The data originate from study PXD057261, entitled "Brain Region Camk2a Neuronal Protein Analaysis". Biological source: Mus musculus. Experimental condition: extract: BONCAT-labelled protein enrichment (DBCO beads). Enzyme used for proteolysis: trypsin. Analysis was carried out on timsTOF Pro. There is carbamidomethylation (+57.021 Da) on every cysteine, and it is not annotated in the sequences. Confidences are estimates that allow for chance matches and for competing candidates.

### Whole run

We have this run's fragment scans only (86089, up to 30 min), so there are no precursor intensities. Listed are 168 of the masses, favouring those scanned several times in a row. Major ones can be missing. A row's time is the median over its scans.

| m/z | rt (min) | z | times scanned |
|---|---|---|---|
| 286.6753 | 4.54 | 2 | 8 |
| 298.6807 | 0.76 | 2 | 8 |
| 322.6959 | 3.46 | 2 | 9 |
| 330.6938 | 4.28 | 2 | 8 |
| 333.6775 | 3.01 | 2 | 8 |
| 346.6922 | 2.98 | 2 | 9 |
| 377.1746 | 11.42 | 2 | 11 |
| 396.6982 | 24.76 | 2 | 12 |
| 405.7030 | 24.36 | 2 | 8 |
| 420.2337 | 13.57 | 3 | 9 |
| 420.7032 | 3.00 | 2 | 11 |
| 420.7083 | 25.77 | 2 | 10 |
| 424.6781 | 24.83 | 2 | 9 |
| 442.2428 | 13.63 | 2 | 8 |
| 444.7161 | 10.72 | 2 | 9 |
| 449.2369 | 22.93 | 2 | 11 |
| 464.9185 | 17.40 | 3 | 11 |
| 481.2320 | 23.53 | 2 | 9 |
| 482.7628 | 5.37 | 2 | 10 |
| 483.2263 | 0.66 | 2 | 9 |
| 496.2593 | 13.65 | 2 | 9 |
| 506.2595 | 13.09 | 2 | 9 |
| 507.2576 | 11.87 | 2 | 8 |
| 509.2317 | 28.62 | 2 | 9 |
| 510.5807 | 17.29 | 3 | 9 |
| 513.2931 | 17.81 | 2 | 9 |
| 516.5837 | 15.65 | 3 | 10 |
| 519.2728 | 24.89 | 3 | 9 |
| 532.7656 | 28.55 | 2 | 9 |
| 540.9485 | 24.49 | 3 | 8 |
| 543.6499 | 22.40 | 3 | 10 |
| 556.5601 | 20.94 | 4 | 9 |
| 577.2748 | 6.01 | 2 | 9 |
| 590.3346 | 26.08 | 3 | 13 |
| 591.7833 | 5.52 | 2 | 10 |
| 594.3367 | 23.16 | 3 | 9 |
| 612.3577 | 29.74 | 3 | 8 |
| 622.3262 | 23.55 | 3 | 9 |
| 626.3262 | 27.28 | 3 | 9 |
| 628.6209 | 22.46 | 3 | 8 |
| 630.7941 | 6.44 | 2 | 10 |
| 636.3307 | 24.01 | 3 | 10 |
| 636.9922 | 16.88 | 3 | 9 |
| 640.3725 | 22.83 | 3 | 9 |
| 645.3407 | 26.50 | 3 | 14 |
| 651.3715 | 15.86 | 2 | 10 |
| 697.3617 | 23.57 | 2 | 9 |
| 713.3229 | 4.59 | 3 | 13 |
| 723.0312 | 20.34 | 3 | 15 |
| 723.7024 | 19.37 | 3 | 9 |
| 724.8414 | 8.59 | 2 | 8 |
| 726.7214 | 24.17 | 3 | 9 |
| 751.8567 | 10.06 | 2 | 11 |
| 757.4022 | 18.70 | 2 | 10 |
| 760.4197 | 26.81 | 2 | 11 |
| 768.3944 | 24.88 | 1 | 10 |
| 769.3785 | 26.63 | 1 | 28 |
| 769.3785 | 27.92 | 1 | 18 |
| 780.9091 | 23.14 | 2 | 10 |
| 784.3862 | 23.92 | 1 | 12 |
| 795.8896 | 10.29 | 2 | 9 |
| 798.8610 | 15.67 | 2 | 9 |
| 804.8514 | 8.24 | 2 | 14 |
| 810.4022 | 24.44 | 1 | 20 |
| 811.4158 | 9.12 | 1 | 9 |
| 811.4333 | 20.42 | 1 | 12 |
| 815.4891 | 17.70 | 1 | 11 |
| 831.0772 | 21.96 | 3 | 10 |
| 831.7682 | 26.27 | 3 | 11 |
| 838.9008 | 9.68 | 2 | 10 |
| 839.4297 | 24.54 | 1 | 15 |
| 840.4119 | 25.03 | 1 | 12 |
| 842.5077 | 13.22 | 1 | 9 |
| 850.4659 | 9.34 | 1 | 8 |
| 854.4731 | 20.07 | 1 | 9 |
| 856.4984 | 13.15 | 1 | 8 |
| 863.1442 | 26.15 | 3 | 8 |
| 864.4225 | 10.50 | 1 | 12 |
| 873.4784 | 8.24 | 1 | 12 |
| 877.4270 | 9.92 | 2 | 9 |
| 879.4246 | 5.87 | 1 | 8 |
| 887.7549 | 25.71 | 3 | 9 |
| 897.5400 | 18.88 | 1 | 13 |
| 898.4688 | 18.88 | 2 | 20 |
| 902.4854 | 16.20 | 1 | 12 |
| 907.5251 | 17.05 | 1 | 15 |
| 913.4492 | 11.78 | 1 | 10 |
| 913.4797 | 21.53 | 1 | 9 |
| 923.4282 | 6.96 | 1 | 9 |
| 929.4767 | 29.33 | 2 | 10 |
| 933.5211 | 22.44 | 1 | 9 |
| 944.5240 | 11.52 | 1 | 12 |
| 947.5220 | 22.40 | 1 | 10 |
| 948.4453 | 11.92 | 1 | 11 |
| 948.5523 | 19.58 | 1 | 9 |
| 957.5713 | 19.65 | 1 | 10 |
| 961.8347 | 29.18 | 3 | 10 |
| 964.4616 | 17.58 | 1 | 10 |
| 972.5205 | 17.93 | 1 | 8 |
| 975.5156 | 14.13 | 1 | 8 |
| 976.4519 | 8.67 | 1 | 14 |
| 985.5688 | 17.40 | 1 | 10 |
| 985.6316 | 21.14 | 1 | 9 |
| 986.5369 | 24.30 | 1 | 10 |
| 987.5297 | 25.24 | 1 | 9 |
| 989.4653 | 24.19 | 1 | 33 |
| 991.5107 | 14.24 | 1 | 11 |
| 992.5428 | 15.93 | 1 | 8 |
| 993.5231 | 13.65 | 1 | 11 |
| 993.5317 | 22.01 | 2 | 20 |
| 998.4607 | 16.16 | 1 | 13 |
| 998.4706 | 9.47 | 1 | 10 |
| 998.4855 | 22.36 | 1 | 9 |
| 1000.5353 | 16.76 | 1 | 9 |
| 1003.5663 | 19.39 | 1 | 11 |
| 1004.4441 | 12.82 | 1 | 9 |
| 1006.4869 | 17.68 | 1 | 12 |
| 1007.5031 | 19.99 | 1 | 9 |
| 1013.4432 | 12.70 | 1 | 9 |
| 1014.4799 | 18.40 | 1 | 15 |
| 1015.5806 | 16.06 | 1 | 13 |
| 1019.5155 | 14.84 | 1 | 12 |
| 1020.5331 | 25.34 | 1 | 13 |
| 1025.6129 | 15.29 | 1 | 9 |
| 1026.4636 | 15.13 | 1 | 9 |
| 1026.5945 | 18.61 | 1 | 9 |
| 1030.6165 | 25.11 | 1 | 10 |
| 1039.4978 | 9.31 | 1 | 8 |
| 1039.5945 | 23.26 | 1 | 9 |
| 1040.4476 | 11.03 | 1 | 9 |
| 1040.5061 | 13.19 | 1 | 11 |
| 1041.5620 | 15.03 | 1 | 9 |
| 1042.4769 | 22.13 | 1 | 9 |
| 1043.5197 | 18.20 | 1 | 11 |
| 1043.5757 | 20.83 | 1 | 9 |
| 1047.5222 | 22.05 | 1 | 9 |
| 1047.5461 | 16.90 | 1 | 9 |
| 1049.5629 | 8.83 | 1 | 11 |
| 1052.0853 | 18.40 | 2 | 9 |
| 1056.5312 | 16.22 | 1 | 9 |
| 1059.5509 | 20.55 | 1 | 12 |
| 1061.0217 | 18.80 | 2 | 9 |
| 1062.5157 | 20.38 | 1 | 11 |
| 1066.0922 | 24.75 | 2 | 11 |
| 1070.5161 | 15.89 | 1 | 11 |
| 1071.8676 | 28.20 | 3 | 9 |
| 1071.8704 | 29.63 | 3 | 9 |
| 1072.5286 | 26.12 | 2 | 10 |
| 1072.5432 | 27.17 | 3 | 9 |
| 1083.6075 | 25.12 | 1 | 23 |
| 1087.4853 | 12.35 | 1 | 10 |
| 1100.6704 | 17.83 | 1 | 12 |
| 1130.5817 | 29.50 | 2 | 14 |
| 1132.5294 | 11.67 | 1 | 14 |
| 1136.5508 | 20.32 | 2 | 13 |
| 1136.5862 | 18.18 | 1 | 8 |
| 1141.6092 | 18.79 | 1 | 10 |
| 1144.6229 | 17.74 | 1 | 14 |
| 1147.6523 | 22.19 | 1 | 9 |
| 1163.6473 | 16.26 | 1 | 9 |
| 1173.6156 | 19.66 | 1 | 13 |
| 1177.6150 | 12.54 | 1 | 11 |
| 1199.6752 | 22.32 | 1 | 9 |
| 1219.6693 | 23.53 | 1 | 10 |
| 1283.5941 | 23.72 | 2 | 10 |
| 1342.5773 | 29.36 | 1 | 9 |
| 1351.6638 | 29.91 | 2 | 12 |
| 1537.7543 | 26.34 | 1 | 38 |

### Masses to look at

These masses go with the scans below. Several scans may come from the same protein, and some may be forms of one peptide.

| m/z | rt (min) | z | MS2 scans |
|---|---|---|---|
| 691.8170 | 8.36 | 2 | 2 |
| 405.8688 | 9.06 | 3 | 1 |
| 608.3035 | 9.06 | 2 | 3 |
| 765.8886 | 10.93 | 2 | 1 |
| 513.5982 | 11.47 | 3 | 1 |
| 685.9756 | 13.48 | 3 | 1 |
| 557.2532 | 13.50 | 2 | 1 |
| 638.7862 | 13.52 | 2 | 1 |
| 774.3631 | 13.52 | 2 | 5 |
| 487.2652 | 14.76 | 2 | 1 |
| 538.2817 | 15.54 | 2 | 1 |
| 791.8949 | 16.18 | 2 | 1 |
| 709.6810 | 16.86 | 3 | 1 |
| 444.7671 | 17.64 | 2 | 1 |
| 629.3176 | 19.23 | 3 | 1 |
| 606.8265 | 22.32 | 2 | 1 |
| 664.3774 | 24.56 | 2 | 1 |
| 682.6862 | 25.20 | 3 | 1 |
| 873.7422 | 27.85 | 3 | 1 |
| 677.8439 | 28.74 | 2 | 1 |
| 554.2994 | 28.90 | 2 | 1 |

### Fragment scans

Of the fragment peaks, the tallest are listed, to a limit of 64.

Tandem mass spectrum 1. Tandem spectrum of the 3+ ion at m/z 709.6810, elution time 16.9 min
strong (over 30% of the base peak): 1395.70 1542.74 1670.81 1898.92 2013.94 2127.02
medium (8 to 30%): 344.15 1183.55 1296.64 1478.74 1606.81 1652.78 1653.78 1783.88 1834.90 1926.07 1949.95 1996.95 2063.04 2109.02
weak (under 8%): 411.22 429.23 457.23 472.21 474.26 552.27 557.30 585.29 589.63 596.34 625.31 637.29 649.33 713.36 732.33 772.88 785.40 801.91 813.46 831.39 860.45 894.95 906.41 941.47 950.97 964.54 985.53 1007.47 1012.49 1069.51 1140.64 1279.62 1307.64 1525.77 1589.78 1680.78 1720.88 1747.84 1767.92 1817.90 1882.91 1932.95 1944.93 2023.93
Rank 1: IDDLQM(+15.99)VLNQTEDHRQR
Probability correct: 0.99
Runners-up: none
Labelled peaks:
y_4: 596.34
y_7: 941.47
y_8: 1069.51
y_9: 1183.55
y_10: 1296.64
y_11: 1395.70
y_12: 1542.74
y_13: 1670.81
y_14: 1783.88
y_15: 1898.92
y_16: 2013.94
y_16^2: 1007.47
b_3: 344.15
b_4: 457.23
b_5: 585.29
b_6: 732.33
b_7: 831.39
y_10-NH3: 1279.62
y_12-CH4SO: 1478.74
y_13-CH4SO: 1606.81
y_13-H2O: 1652.78
y_13-NH3: 1653.78
y_16-CH4SO: 1949.95
a_4: 429.23
parent: 2127.02

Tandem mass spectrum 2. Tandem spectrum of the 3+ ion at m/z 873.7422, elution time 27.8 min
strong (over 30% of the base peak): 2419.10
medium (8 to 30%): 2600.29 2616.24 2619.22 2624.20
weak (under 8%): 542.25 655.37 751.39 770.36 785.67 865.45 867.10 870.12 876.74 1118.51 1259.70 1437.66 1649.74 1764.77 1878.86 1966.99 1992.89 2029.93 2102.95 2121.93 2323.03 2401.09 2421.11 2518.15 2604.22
Rank 1: SLPSLEDIDPDVLDSM(+15.99)HSLGCFR
Probability correct: 0.90
Runners-up: none
Labelled peaks:
y_12: 1437.66
y_14: 1649.74
y_15: 1764.77
y_17: 1992.89
y_18: 2121.93
y_21: 2419.10
y_21-H2O: 2401.09
parent: 2619.22

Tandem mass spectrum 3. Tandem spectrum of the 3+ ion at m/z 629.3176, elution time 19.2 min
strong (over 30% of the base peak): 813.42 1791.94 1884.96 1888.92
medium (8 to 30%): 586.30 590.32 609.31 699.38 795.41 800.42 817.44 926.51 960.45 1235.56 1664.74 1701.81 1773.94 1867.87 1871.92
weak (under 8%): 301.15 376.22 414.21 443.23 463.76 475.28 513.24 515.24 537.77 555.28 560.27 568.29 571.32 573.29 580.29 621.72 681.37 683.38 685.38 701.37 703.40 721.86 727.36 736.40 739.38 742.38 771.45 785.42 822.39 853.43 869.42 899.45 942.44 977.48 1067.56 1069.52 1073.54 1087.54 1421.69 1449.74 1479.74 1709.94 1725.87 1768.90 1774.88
Rank 1: AIYHTLNLCN(-17.03)IDVTQK
Probability correct: 0.75
Runners-up: none
Labelled peaks:
y_3: 376.22
y_4: 475.28
y_5: 590.32
y_6: 703.40
y_7: 800.42
y_8: 960.45
y_9: 1073.54
y_12^2: 701.37
y_14: 1701.81
b_5: 586.30
b_6: 699.38
b_7: 813.42
b_8: 926.51
b_8^2: 463.76
y_5-NH3: 573.29
y_6-H2O: 685.38
y_8-H2O: 942.44
y_15-NH3^2: 899.45
b_5-H2O: 568.29
b_6-H2O: 681.37
b_7-H2O: 795.41
b_9-NH3: 1069.52

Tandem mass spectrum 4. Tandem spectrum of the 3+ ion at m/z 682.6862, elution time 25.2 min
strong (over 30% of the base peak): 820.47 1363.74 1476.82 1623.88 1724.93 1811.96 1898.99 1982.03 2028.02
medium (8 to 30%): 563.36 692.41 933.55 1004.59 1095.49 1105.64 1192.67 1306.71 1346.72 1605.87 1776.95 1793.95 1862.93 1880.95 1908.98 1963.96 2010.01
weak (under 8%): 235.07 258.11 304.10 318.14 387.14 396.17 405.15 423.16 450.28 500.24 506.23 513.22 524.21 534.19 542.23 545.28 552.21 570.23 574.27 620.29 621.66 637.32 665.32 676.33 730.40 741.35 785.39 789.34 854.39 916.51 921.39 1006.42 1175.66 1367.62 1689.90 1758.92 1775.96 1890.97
Rank 1: M(+15.99)SSTFIGNSTAIQELFKR
Probability correct: 0.99
Runners-up: none
Labelled peaks:
y_3: 450.28
y_4: 563.36
y_5: 692.41
y_6: 820.47
y_7: 933.55
y_8: 1004.59
y_9: 1105.64
y_10: 1192.67
y_11: 1306.71
y_12: 1363.74
y_13: 1476.82
y_14: 1623.88
y_15: 1724.93
y_16: 1811.96
y_17: 1898.99
b_2: 235.07
b_4: 423.16
b_5: 570.23
y_7-NH3: 916.51
y_10-NH3: 1175.66
y_12-NH3: 1346.72
y_13-NH3^2: 730.40
y_14-H2O: 1605.87
y_16-H2O: 1793.95
y_17-H2O: 1880.95
b_3-H2O: 304.10
b_4-H2O: 405.15
b_5-H2O: 552.21
b_7-CH4SO: 676.33
b_11-H2O: 1095.49

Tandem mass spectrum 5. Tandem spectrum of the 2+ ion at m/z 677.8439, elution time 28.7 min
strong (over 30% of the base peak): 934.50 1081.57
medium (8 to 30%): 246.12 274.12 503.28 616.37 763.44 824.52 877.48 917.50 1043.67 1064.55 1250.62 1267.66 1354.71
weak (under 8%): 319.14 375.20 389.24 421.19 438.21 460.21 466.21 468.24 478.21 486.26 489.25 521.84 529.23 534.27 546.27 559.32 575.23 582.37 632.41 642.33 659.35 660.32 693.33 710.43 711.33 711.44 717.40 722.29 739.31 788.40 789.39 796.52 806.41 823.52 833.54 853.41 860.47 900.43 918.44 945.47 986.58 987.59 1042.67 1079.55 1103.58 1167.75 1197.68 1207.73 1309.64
Rank 1: SWFGNFINLEK
Probability correct: 0.99
Runners-up: none
Labelled peaks:
y_3: 389.24
y_4: 503.28
y_5: 616.37
y_6: 763.44
y_7: 877.48
y_8: 934.50
y_9: 1081.57
y_10: 1267.66
b_2: 274.12
b_3: 421.19
b_4: 478.21
b_6: 739.31
y_4-NH3: 486.26
y_9-NH3: 1064.55
y_10-NH3: 1250.62
b_5-NH3: 575.23
b_6-NH3: 722.29
a_2: 246.12
a_6: 711.33
internal FGN: 319.14
internal NFI: 375.20
internal FGNF: 466.21
internal NFIN: 489.25
Probable second peptide in the scan: RLQIAQLYPISIFIKPK, charge 3, m/z 676.75; its peaks: b_5 582.37, y_5 632.41, b_6 710.43, b_7 823.52, b_8 986.58, y_9 1042.67

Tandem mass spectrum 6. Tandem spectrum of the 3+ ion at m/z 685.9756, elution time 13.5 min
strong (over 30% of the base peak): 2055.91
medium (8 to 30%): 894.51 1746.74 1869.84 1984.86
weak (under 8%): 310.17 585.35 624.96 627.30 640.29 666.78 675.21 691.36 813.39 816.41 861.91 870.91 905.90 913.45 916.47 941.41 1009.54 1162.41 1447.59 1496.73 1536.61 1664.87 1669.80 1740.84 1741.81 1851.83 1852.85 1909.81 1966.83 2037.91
Rank 1: ADEDEDKEDDFRAPLYK
Probability correct: 0.99
Runners-up: none
Labelled peaks:
y_2: 310.17
y_7: 894.51
y_8: 1009.54
y_11^2: 691.36
y_12: 1496.73
y_13^2: 813.39
y_14^2: 870.91
y_15: 1869.84
y_16: 1984.86
b_6: 675.21
b_10: 1162.41
b_13: 1536.61
b_15: 1746.74
b_16: 1909.81
y_14-H2O^2: 861.91
y_15-H2O: 1851.83
y_15-NH3: 1852.85
parent: 2055.91

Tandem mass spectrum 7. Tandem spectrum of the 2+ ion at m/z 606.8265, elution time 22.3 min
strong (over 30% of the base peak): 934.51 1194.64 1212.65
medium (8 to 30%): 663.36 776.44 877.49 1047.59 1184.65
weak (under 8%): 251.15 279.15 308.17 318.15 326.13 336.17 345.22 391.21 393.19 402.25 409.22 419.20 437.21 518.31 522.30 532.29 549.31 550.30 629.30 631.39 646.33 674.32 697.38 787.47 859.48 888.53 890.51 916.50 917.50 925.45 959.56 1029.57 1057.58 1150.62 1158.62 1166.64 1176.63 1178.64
Rank 1: (+27.99)-HLGTLNFGGIR
Probability correct: 0.85
Runners-up: none
Labelled peaks:
y_3: 345.22
y_4: 402.25
y_5: 549.31
y_6: 663.36
y_7: 776.44
y_8: 877.49
y_9: 934.51
y_10: 1047.59
b_2: 279.15
b_3: 336.17
b_4: 437.21
b_5: 550.30
b_9: 925.45
y_8-H2O: 859.48
y_9-H2O: 916.50
b_3-H2O: 318.15
b_4-H2O: 419.20
b_5-H2O: 532.29
b_6-H2O: 646.33
a_2: 251.15
a_4: 409.22
a_5: 522.30
parent: 1212.65

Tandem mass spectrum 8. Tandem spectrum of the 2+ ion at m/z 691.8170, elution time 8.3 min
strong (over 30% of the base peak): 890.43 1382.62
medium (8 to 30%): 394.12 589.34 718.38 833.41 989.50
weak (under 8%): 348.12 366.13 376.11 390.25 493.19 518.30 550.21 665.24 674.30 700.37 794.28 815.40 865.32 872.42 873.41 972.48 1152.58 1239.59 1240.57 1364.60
Rank 1: no confident match

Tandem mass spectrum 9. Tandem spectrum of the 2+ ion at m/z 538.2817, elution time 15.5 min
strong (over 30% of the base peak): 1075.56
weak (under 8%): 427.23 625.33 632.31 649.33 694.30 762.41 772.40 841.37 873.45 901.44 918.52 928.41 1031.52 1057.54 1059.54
Rank 1: (+27.99)-ERIPTFER
Probability correct: 0.75
Runners-up: none
Labelled peaks:
y_5: 649.33
y_6: 762.41
y_7: 918.52
b_3: 427.23
b_5: 625.33
b_6: 772.40
b_7: 901.44
y_5-NH3: 632.31
a_7: 873.45
parent: 1075.56

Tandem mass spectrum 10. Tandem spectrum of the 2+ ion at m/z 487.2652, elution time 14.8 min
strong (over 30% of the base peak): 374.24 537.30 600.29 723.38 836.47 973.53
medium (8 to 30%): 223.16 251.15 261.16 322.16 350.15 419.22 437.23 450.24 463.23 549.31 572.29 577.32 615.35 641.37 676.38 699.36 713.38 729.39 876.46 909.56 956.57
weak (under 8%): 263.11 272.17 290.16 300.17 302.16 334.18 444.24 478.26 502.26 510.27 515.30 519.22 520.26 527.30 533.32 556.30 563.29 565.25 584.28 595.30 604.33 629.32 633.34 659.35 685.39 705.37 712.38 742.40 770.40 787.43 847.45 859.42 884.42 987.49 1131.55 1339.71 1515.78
Rank 1: HIWYIGGK
Probability correct: 0.99
Runners-up: none
Labelled peaks:
y_3: 261.16
y_4: 374.24
y_5: 537.30
y_6: 723.38
y_7: 836.47
b_2: 251.15
b_3: 437.23
b_4: 600.29
b_5: 713.38
b_6: 770.40
b_3-H2O: 419.22
a_2: 223.16
a_4: 572.29
a_5: 685.39
a_6: 742.40
parent-H2O^2: 478.26
internal IW-CO: 272.17
internal IW: 300.17
internal WY-CO: 322.16
internal WY: 350.15
internal IWY: 463.23
internal WYIG: 520.26

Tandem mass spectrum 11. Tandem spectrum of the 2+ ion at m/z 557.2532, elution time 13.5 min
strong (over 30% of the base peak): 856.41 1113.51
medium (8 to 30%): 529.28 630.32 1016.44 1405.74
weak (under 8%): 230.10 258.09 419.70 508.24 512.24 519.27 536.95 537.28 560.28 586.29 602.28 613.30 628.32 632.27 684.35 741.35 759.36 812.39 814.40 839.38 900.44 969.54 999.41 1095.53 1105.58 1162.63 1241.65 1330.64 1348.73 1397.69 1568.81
Rank 1: PCPETPQER
Probability correct: 0.99
Runners-up: none
Labelled peaks:
y_4: 529.28
y_5: 630.32
y_6: 759.36
y_7: 856.41
y_8: 1016.44
b_2: 258.09
y_4-NH3: 512.24
y_5-NH3: 613.30
y_6-H2O: 741.35
y_7-NH3: 839.38
y_7-H2O^2: 419.70
y_8-NH3: 999.41
a_2: 230.10
parent: 1113.51

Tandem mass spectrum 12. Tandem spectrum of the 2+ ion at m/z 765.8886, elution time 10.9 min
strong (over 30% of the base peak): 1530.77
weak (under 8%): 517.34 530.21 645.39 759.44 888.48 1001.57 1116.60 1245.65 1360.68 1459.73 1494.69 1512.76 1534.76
Rank 1: AVDEDLENQTLRK
Probability correct: 0.99
Runners-up: none
Labelled peaks:
y_4: 517.34
y_5: 645.39
y_6: 759.44
y_7: 888.48
y_8: 1001.57
y_9: 1116.60
y_10: 1245.65
y_11: 1360.68
y_12: 1459.73
b_5: 530.21
parent: 1530.77

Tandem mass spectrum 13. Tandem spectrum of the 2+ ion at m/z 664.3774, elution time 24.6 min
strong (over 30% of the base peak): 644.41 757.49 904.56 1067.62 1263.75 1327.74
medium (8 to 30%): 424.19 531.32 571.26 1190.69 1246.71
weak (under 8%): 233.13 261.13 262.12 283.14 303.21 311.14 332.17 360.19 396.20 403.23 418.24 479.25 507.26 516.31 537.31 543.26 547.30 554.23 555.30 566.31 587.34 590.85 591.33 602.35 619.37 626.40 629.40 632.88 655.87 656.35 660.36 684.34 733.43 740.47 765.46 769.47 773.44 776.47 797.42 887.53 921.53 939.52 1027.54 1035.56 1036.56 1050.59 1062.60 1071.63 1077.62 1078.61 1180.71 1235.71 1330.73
Rank 1: M(+15.99)IYFLLLDRK
Probability correct: 0.99
Runners-up: none
Labelled peaks:
y_2: 303.21
y_3: 418.24
y_4: 531.32
y_5: 644.41
y_6: 757.49
y_7: 904.56
y_8: 1067.62
y_9: 1180.71
y_9^2: 590.85
b_2: 261.13
b_3: 424.19
b_4: 571.26
b_5: 684.34
b_6: 797.42
b_9^2: 591.33
y_5-H2O: 626.40
y_6-NH3: 740.47
y_7-NH3: 887.53
y_8-NH3: 1050.59
b_3-CH4SO: 360.19
b_4-CH4SO: 507.26
b_6-CH4SO: 733.43
a_2: 233.13
a_3: 396.20
a_4: 543.26
a_5: 656.35
parent-NH3^2: 655.87
parent: 1327.74
internal IYFL: 537.31

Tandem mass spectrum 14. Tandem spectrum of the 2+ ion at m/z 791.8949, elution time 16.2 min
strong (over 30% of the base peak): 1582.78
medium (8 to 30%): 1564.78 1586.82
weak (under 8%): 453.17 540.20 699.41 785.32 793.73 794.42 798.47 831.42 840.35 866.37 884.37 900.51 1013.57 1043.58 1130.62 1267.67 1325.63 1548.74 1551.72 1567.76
Rank 1: (+27.99)-GTEHSGSTVPSILNR
Probability correct: 0.30
Runners-up: none
Labelled peaks:
y_6: 699.41
y_7: 798.47
y_10: 1043.58
y_11: 1130.62
y_12: 1267.67
b_4: 453.17
b_5: 540.20
b_9: 884.37
b_9-H2O: 866.37
parent: 1582.78

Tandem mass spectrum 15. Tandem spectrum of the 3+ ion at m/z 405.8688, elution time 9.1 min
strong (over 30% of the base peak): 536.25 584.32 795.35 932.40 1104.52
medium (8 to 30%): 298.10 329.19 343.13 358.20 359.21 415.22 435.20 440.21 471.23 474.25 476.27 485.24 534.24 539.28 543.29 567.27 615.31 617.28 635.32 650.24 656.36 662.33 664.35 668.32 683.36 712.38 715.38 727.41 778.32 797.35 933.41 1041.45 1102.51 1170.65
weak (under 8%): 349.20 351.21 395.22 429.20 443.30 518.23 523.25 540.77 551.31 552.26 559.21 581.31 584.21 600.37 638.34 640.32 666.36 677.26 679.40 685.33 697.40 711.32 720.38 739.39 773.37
Rank 1: LGIHCVTCQK
Probability correct: 0.99
Runners-up: none
Labelled peaks:
y_3: 435.20
y_4: 536.25
y_5: 635.32
y_6: 795.35
y_7: 932.40
y_8^2: 523.25
y_9: 1102.51
y_4-H2O: 518.23
y_6-NH3: 778.32

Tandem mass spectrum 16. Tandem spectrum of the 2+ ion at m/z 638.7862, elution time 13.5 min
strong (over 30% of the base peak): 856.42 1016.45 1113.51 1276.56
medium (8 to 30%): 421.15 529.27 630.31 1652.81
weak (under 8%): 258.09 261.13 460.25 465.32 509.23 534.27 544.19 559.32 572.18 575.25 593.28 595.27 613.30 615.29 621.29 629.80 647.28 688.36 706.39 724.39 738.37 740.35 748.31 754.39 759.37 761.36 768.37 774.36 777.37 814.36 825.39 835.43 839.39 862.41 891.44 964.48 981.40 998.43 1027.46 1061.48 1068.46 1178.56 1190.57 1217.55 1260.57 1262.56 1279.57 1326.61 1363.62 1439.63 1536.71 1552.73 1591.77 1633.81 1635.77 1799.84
Against scan 11, the neutral mass is about 163.07 Da heavier. The peaks in common include that scan's y_4, y_5, y_6, y_7 and y_8. Shifted by that mass: scan 11's b_2 to 421.15 (b_3 here).
Rank 1: YPCPETPQER
Probability correct: 0.99
Runners-up: none
Labelled peaks:
y_4: 529.27
y_5: 630.31
y_6: 759.37
y_7: 856.42
y_8: 1016.45
y_9: 1113.51
b_3: 421.15
b_6: 748.31
y_5-NH3: 613.30
y_7-NH3: 839.39
y_8-H2O: 998.43
parent: 1276.56
internal PC: 258.09

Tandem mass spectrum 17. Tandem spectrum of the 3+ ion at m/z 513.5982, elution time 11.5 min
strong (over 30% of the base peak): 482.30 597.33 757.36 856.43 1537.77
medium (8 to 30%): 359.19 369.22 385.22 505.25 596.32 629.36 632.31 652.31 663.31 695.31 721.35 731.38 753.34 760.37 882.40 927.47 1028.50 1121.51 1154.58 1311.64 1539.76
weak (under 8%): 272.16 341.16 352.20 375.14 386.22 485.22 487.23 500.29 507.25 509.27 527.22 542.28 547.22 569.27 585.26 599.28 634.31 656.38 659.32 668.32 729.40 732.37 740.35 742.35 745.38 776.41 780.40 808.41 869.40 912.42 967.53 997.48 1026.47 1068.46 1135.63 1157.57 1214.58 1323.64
Rank 1: RIDPNYKFPTCK
Probability correct: 0.90
Runners-up: none
Labelled peaks:
y_4: 505.25
y_5: 652.31
y_6: 780.40
y_9: 1154.58
b_3: 385.22
b_5: 596.32
y_4-H2O: 487.23
y_5-H2O: 634.31
y_9-NH3^2: 569.27
b_6-NH3: 742.35
b_8-NH3^2: 509.27

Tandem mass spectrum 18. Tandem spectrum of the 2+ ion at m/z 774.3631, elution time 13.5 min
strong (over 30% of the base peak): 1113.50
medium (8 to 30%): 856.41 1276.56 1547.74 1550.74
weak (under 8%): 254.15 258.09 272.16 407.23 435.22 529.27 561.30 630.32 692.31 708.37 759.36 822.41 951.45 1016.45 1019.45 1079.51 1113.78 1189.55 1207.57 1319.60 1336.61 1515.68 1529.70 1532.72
Relative to scan 16, the neutral mass is about 271.15 Da heavier. Recurring here: scan 16's y_4, y_5, y_6, y_7, y_8 and y_9. Moved by the same mass: that scan's b_3 to 692.31 (b_6 here), b_6 to 1019.45 (b_9 here).
Rank 1: ASLYPCPETPQER
Probability correct: 0.99
Runners-up: none
Labelled peaks:
y_4: 529.27
y_5: 630.32
y_6: 759.36
y_7: 856.41
y_8: 1016.45
y_9: 1113.50
y_10: 1276.56
b_3: 272.16
b_4: 435.22
b_6: 692.31
b_9: 1019.45
b_3-H2O: 254.15
a_4: 407.23
internal PC: 258.09

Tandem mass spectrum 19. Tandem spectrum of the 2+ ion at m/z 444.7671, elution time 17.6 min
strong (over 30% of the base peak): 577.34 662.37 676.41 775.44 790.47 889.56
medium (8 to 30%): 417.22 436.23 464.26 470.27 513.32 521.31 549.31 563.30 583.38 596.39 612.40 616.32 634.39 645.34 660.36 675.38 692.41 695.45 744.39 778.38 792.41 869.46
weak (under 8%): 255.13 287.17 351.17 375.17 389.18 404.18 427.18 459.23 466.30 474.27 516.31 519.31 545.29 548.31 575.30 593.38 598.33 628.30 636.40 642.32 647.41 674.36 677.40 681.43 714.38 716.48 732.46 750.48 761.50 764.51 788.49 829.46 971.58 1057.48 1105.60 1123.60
Rank 1: unidentified

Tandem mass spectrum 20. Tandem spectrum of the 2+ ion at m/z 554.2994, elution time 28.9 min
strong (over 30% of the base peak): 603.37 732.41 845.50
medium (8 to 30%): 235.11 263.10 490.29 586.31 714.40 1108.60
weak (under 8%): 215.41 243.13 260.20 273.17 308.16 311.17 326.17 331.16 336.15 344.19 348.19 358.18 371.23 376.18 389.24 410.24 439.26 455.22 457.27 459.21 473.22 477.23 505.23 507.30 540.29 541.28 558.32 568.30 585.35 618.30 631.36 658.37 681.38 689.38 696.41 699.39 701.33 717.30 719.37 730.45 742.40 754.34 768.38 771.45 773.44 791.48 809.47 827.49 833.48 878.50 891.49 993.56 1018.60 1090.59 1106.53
Rank 1: N(+0.98)FLELTELK
Probability correct: 0.95
Runners-up: none
Labelled peaks:
y_2: 260.20
y_3: 389.24
y_4: 490.29
y_5: 603.37
y_6: 732.41
y_7: 845.50
b_2: 263.10
b_3: 376.18
b_4: 505.23
b_6: 719.37
y_3-H2O: 371.23
y_5-H2O: 585.35
y_6-H2O: 714.40
y_7-H2O: 827.49
b_3-H2O: 358.18
a_2: 235.11
a_3: 348.19
internal LE: 243.13
internal LELT: 457.27
internal ELTE: 473.22

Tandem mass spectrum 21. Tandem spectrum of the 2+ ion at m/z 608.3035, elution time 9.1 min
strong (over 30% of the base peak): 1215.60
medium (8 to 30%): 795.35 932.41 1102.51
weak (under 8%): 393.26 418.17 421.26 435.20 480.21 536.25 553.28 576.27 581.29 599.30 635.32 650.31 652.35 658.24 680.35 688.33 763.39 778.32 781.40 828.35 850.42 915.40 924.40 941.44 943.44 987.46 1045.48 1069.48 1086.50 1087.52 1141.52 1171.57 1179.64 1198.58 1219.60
The same neutral mass as scan 15, at another charge and at about the same time. The peaks in common include scan 15's y_3, y_4, y_5, y_6, y_7 and y_9.
Rank 1: LGIHCVTCQK
Probability correct: 0.99
Runners-up: none
Labelled peaks:
y_3: 435.20
y_4: 536.25
y_5: 635.32
y_6: 795.35
y_7: 932.41
y_8: 1045.48
y_9: 1102.51
b_4: 421.26
b_5: 581.29
b_6: 680.35
b_7: 781.40
b_8: 941.44
b_9: 1069.48
y_3-NH3: 418.17
y_6-NH3: 778.32
b_7-H2O: 763.39
a_4: 393.26
a_6: 652.35
parent-H2O^2: 599.30
parent: 1215.60

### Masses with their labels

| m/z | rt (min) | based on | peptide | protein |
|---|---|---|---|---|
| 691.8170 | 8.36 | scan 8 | unknown | - |
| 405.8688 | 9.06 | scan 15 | LGIHCVTCQK | Brsk2 |
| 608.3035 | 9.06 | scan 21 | LGIHCVTCQK | Brsk2 |
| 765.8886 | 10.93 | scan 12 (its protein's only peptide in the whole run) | AVDEDLENQTLRK | Kifap3 (rests on one peptide) |
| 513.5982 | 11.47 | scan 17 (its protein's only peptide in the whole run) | RIDPNYKFPTCK | Ddhd2 (rests on one peptide) |
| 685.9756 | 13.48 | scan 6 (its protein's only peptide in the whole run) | ADEDEDKEDDFRAPLYK | Zdhhc8 (rests on one peptide) |
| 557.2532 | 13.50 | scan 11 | PCPETPQER | Atp6v0a1 |
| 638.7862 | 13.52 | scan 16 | YPCPETPQER | Atp6v0a1 |
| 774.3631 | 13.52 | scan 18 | ASLYPCPETPQER | Atp6v0a1 |
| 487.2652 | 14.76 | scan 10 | HIWYIGGK | Brsk2 |
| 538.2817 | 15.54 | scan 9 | (+27.99)-ERIPTFER (uncertain) | Atp6v0a1, if the peptide is right |
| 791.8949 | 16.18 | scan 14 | (+27.99)-GTEHSGSTVPSILNR (only a guess) | Atp6v0a1, if the peptide is right |
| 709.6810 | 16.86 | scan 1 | IDDLQM(+15.99)VLNQTEDHRQR | Atp6v0a1 |
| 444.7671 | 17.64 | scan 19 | unknown | - |
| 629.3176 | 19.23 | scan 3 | AIYHTLNLCN(-17.03)IDVTQK (uncertain) | Atp6v0a1, if the peptide is right |
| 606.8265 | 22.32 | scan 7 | (+27.99)-HLGTLNFGGIR | Atp6v0a1 |
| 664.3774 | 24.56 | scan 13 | M(+15.99)IYFLLLDRK | Brsk2 |
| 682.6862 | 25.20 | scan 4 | M(+15.99)SSTFIGNSTAIQELFKR | Tubb3 |
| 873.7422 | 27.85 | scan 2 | SLPSLEDIDPDVLDSM(+15.99)HSLGCFR | Brsk2 |
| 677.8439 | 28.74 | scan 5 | SWFGNFINLEK | Brsk2 |
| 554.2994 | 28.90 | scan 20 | N(+0.98)FLELTELK | Atp6v0a1 |

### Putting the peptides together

- Scans 1, 7, 11, 16, 18 and 20: 6 peptides of V-type proton ATPase 116 kDa subunit a 1 (Atp6v0a1, Q9Z1G4). These scans cover residues 121-129, 249-261, 272-288 and 675-685 of its 839 residues. Scans 3, 9 and 14 may belong here too.
- Scans 2, 5, 10, 13, 15 and 21: 5 peptides of Serine/threonine-protein kinase BRSK2 (Brsk2, Q69Z98). These scans cover residues 36-45, 268-275, 292-314, 333-342 and 521-531 of its 735 residues.